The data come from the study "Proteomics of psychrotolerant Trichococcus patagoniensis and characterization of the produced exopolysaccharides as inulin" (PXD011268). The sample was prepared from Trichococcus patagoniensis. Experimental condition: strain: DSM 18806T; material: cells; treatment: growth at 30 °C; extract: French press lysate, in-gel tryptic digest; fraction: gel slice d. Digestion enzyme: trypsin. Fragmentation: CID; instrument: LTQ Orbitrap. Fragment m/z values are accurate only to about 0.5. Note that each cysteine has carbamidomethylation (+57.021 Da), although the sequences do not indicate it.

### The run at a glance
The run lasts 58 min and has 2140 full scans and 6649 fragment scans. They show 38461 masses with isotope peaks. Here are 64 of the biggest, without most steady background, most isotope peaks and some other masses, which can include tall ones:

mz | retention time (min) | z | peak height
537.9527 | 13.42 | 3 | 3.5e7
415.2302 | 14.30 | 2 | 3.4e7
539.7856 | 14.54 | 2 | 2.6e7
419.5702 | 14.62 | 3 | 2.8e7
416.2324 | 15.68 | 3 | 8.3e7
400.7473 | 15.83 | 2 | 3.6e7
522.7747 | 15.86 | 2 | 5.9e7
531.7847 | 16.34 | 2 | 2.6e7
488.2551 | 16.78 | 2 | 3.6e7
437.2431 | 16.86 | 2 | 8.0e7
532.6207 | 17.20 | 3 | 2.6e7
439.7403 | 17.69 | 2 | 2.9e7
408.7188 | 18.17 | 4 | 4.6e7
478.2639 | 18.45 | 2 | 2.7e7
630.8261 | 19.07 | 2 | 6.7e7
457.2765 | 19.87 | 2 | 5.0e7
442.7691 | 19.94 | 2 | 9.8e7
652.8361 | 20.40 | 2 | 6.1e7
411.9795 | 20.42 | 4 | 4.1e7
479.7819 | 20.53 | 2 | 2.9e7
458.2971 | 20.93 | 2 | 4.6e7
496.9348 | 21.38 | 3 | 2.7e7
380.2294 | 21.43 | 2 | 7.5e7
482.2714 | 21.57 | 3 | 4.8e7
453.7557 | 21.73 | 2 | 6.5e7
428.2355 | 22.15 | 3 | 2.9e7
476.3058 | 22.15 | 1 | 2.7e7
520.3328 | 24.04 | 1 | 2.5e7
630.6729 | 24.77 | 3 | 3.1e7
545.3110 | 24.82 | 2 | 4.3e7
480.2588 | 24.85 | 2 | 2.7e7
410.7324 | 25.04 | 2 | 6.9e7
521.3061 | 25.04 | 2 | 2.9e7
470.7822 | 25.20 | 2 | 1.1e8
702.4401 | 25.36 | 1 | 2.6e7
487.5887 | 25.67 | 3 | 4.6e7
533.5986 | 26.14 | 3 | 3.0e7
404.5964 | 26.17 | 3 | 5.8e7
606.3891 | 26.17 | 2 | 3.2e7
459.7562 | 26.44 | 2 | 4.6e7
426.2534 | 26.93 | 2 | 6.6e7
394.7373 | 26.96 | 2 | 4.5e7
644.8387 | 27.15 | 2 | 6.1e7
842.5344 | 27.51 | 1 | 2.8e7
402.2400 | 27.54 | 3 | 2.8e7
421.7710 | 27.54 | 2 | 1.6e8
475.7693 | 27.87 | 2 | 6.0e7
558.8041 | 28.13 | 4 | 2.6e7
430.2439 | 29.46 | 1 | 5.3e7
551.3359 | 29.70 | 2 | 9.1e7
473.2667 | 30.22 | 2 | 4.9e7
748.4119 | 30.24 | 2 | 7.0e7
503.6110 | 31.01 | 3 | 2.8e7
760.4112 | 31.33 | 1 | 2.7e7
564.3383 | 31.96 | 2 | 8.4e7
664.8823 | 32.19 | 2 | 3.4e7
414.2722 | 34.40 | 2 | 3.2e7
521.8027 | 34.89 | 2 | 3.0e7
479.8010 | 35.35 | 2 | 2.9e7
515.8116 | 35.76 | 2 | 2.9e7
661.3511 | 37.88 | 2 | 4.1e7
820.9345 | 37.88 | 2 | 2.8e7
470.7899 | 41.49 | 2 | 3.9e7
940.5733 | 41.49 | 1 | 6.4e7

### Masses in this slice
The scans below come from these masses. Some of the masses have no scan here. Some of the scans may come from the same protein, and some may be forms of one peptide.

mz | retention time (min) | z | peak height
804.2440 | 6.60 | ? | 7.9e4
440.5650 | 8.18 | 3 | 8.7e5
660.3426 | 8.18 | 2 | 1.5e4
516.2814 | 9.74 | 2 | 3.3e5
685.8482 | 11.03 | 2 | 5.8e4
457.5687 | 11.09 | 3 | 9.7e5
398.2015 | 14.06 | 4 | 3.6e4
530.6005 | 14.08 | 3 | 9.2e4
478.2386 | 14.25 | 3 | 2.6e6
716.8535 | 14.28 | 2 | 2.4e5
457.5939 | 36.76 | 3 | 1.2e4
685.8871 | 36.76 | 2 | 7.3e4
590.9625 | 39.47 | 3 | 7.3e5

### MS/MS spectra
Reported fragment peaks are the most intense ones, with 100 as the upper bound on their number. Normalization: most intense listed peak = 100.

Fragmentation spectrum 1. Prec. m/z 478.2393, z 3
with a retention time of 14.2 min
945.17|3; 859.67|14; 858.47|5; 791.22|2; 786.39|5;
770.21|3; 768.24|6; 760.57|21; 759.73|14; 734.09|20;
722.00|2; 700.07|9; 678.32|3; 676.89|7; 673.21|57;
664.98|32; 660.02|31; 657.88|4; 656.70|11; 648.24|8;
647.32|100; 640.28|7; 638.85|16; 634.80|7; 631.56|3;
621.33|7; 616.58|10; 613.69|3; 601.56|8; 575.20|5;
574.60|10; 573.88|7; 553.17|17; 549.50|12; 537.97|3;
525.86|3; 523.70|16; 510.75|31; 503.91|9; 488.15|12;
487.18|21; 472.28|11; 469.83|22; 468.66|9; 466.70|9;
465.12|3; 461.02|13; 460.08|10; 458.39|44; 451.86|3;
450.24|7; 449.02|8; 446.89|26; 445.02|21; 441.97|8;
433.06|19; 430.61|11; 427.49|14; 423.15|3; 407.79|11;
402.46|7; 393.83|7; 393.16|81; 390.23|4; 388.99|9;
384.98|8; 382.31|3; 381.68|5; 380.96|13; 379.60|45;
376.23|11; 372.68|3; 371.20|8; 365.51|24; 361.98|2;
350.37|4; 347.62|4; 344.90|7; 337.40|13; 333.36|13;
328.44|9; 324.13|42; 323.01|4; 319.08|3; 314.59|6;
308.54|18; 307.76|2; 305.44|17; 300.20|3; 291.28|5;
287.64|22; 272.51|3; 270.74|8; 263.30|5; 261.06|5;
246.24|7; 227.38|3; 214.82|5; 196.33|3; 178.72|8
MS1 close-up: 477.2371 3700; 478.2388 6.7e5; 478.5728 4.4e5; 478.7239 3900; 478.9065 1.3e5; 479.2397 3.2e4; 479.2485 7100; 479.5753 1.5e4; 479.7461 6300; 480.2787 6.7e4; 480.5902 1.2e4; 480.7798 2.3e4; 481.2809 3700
Annotation: 487.18 -> y4+, 647.32 -> y5+ +C, 324.13 -> y5++, 760.57 -> y6+ +I, 380.96 -> y6++, 859.67 -> y7+ +V, 430.61 -> y7++, 503.91 -> y8++ +M[Oxidation], 631.56 -> y10++ +RV, 660.02 -> y11++ +G, 427.49 -> b4+, 673.21 -> b6+ +M[Oxidation]V, 337.40 -> b6++, 786.39 -> b7+ +I, 328.44 -> b3+ or b6-H2O++, 648.24 -> y5+ M+1
Proposed peptides:
1. NGRVM[Oxidation]VICENPK | 0.99
From: Large ribosomal subunit protein bL36 (rpmJ, A0A2T5IP80)

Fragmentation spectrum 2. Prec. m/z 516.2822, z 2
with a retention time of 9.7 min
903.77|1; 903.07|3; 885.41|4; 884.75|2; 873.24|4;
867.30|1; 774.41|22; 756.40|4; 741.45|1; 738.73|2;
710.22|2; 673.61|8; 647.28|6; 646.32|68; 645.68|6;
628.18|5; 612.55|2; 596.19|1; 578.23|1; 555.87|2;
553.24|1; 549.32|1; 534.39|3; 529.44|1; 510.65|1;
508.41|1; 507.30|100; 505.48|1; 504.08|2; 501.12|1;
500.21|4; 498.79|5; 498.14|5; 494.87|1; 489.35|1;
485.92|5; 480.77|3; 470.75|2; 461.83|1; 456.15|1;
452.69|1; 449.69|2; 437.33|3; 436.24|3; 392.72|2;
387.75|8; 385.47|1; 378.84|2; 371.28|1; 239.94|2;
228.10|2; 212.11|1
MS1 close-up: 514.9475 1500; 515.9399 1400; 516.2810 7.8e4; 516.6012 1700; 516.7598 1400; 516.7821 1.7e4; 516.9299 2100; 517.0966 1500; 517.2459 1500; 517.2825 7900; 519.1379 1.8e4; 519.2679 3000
Annotation: 436.24 -> y3+ +CEK, 646.32 -> y5+ +PI, 774.41 -> y6+ +K, 387.75 -> y6++, 480.77 -> y8++ +SV, 885.41 -> b8+, 507.30 -> p-H2O++, 647.28 -> y5+ M+1
Proposed peptides:
1. ASVKPICEK | 0.99
From: Large ribosomal subunit protein bL36 (rpmJ, A0A2T5IP80)

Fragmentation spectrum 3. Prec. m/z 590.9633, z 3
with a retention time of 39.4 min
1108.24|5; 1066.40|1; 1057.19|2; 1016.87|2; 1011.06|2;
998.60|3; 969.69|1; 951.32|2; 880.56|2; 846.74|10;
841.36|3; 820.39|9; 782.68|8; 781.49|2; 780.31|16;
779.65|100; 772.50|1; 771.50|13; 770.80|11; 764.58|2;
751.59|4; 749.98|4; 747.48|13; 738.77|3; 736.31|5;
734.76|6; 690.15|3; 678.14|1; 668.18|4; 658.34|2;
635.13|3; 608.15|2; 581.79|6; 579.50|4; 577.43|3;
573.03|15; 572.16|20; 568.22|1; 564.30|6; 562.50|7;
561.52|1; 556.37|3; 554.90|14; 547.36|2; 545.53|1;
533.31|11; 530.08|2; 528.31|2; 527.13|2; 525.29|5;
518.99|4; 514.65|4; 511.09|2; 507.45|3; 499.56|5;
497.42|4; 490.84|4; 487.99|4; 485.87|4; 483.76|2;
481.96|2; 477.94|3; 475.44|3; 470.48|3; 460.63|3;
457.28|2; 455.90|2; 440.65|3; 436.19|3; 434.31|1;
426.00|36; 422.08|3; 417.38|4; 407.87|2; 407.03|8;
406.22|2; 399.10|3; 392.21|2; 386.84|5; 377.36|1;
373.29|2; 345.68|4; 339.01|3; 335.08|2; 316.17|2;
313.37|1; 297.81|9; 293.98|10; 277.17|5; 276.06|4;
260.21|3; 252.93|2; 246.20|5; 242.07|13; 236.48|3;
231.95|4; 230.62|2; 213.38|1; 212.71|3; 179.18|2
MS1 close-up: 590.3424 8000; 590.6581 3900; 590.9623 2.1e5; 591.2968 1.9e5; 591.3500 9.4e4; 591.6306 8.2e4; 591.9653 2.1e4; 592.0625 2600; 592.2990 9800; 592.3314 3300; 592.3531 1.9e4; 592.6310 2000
Annotation: -
Proposed peptides: not identified

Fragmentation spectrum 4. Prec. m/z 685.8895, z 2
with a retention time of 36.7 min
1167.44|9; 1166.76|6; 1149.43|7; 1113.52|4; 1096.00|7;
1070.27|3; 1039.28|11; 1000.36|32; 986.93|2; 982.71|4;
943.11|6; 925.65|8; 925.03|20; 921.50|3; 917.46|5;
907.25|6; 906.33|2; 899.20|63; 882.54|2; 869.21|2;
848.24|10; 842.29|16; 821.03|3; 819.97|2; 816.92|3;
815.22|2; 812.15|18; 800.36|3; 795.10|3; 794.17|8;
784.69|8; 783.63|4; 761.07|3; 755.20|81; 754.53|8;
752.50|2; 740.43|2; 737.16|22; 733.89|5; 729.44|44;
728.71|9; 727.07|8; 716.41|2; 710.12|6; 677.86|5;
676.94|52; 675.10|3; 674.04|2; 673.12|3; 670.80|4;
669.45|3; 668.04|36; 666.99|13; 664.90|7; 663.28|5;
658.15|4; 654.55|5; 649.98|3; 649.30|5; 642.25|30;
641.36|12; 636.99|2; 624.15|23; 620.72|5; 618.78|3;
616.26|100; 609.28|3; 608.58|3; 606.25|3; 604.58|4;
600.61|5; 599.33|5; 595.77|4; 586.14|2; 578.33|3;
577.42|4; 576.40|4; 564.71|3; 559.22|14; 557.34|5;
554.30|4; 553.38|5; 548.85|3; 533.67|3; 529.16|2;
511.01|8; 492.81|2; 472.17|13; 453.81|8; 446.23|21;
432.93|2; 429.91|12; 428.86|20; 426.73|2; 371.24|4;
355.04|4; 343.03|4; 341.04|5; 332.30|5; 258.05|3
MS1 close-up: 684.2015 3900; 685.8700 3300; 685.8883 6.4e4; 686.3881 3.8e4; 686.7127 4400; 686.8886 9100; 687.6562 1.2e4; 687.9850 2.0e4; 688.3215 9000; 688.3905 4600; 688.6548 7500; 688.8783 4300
Annotation: 446.23 -> y5+, 559.22 -> y6+ +L, 616.26 -> y7+ +G, 729.44 -> y8+ +I, 842.29 -> y9+ +L, 899.20 -> y10+ +G, 1000.36 -> y11+ +T, 1113.52 -> y12+ +L, 472.17 -> b5+, 529.16 -> b6+ +G, 642.25 -> b7+ +L, 755.20 -> b8+ +I, 812.15 -> b9+ +G, 1039.28 -> b11+ +LN, 1167.44 -> b13+ +GA, 641.36 -> y14-H2O++, 511.01 -> b6-H2O+, 624.15 -> b7-H2O+, 737.16 -> b8-H2O+, 794.17 -> b9-H2O+, 907.25 -> b10-H2O+, 1149.43 -> b13-H2O+, 343.03 -> a4+, 676.94 -> p-H2O++, 795.10 -> b9-H2O+ M+1
Proposed peptides:
1. AGELTGLIGLNGAGK | 0.99
From: ABC-2 type transport system ATP-binding protein (C8U37_10140, A0A2T5IQV8)

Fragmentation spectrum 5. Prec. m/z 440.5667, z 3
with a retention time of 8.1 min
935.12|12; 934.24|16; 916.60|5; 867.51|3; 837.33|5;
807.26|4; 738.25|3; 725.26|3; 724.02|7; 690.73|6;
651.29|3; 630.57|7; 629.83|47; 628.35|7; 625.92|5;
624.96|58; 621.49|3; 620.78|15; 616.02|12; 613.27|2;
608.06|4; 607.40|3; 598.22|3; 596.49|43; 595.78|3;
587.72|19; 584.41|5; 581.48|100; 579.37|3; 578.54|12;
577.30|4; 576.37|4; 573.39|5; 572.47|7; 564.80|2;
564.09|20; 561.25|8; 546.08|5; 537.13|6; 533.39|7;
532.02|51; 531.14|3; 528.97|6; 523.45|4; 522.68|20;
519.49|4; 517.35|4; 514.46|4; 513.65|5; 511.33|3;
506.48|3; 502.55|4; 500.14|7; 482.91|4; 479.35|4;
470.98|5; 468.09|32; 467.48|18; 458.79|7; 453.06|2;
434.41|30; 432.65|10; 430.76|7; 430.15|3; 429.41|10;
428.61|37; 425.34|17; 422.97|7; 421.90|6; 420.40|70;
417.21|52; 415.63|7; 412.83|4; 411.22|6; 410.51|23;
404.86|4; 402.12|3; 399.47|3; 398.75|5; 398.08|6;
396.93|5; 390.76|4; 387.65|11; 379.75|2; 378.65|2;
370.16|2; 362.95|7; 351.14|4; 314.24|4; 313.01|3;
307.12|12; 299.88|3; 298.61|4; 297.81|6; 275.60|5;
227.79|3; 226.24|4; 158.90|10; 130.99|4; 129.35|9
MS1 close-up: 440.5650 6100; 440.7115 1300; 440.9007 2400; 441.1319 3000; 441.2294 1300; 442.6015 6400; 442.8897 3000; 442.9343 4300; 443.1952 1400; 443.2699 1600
Relative to scan 2, the neutral mass is about 288.13 Da heavier. Moved by the same mass, divided by the ion's charge: that scan's y5+ to 934.24 (y7+ here), y6++ to 532.02 (y8++ here), y8++ to 624.96 (y10++ here).
Annotation: 307.12 -> y2+ +CK, 564.09 -> y4+ +EK, 837.33 -> y6+ +IC, 934.24 -> y7+ +P, 468.09 -> y7++, 532.02 -> y8++ +K, 581.48 -> y9++ +V, 624.96 -> y10++ +S, 158.90 -> b2+ +AS, 596.49 -> b6+, 587.72 -> b10++, 522.68 -> y8-H2O++, 616.02 -> y10-H2O++, 417.21 -> y3-H2O+ or y10+++, 578.54 -> b10-H2O++ or b10-NH3++, 935.12 -> y7+ M+1
Proposed peptides:
1. ASVKPICEKCK | 0.99
From: Large ribosomal subunit protein bL36 (rpmJ, A0A2T5IP80)

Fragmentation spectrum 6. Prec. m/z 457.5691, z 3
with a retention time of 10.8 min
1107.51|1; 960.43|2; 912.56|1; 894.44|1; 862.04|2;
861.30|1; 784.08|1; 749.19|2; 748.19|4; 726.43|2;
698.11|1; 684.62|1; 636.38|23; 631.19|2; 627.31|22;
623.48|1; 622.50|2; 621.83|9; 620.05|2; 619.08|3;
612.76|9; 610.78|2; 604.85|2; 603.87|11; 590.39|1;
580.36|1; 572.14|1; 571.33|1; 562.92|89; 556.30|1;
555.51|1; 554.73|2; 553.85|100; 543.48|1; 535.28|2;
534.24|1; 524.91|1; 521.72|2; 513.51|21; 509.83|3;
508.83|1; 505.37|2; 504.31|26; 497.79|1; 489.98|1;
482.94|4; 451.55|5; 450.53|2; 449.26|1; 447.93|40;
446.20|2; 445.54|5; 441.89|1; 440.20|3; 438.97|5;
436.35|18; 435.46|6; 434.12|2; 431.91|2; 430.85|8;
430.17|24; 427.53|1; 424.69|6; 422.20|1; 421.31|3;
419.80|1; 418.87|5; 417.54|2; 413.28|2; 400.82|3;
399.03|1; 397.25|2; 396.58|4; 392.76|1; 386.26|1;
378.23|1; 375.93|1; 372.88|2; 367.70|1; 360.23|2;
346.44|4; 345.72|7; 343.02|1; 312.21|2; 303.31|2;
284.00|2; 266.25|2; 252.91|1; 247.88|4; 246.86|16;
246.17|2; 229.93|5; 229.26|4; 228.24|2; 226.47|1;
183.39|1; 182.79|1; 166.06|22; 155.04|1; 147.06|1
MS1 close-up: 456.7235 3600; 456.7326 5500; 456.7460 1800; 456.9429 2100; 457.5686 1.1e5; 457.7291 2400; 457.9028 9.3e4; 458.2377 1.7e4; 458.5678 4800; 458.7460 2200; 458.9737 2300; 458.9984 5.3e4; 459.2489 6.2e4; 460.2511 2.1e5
Annotation: 513.51 -> y8++, 562.92 -> y9++ +V, 636.38 -> y10++ +M[Oxidation], 424.69 -> y10+++, 748.19 -> b6+, 612.76 -> b10++, 447.93 -> y7-H2O++, 504.31 -> y8-H2O++, 553.85 -> y9-H2O++, 627.31 -> y10-H2O++, 535.28 -> b9-H2O++, 603.87 -> b10-H2O++, 749.19 -> b6+ M+1
Proposed peptides:
1. VM[Oxidation]VICENPKHK | 0.99
From: Large ribosomal subunit protein bL36 (rpmJ, A0A2T5IP80)

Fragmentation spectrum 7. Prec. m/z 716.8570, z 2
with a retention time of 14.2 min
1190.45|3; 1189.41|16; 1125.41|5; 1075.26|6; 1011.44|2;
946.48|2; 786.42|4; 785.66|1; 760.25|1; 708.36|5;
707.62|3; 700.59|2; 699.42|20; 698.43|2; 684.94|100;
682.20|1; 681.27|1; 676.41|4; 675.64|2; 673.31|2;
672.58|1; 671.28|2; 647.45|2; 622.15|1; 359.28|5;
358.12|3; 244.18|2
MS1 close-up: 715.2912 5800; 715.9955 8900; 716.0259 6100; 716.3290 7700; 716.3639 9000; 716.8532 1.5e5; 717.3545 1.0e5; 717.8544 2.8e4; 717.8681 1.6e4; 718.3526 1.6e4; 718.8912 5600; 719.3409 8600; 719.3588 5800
Same neutral mass as scan 1, at another charge and at about the same time. The peaks in common include that scan's b6+, b7+ and y5+.
Annotation: 244.18 -> y2+ +PK, 358.12 -> y3+ +N, 647.45 -> y5+ +CE, 673.31 -> b6+, 786.42 -> b7+ +I, 946.48 -> b8+ +C, 1075.26 -> b9+ +E, 1189.41 -> b10+ +N, 1190.45 -> b10+ M+1
Proposed peptides:
1. NGRVM[Oxidation]VICENPK | 0.90
From: Large ribosomal subunit protein bL36 (rpmJ, A0A2T5IP80)

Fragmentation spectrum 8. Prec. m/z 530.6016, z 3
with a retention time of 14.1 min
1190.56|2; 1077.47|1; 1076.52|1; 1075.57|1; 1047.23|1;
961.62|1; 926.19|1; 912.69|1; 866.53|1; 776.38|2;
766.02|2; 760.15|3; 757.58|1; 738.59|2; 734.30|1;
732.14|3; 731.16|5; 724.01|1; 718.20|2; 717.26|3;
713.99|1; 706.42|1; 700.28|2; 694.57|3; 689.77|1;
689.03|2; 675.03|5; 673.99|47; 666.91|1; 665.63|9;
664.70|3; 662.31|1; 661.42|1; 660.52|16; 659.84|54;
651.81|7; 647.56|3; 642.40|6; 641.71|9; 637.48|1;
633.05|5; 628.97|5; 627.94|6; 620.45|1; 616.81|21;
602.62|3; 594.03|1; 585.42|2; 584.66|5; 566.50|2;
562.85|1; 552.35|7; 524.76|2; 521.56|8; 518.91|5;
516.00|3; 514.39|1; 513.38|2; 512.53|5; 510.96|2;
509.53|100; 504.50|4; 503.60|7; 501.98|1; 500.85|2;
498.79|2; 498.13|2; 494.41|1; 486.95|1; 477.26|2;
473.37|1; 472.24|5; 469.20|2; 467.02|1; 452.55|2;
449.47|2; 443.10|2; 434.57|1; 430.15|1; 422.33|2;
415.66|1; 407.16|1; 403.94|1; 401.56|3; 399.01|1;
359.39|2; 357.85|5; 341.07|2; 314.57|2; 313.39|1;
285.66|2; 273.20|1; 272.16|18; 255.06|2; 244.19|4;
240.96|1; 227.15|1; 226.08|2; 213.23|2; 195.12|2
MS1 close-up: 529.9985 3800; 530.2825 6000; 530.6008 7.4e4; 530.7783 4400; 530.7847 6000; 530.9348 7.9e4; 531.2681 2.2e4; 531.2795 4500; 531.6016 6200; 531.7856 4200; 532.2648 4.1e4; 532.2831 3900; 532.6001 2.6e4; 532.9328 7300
Annotation: 659.84 -> y11++, 272.16 -> b2+ +RN[Deamidated], 472.24 -> b8++, 552.35 -> b9++ +C, 616.81 -> b10++ +E, 673.99 -> b11++ +N, 469.20 -> y4-H2O+, 255.06 -> b2-NH3+, 665.63 -> b11-NH3++, 524.76 -> p-H2O+++
Proposed peptides:
1. RN[Deamidated]GRVM[Oxidation]VICENPK | 0.99
From: Large ribosomal subunit protein bL36 (rpmJ, A0A2T5IP80)

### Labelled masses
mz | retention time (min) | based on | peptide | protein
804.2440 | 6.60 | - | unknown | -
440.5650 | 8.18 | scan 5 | ASVKPICEKCK | rpmJ
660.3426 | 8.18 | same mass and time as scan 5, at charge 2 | ASVKPICEKCK | rpmJ
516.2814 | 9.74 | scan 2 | ASVKPICEK | rpmJ
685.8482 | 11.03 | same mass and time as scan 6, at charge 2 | VM[Oxidation]VICENPKHK | rpmJ
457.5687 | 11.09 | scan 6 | VM[Oxidation]VICENPKHK | rpmJ
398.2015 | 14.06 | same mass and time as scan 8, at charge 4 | RN[Deamidated]GRVM[Oxidation]VICENPK | rpmJ
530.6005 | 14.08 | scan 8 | RN[Deamidated]GRVM[Oxidation]VICENPK | rpmJ
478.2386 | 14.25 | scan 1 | NGRVM[Oxidation]VICENPK | rpmJ
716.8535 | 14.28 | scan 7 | NGRVM[Oxidation]VICENPK | rpmJ
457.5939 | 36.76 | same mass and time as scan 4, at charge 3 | AGELTGLIGLNGAGK | ABC-2 type transport system ATP-binding protein (A0A2T5IQV8)
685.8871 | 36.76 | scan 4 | AGELTGLIGLNGAGK | ABC-2 type transport system ATP-binding protein (A0A2T5IQV8)
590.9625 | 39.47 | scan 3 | unknown | -

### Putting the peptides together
- Scans 1, 2, 5, 6, 7 and 8: 5 peptides of Large ribosomal subunit protein bL36 (rpmJ, A0A2T5IP80). These scans cover residues 5-15 and 19-33 of its 37 residues.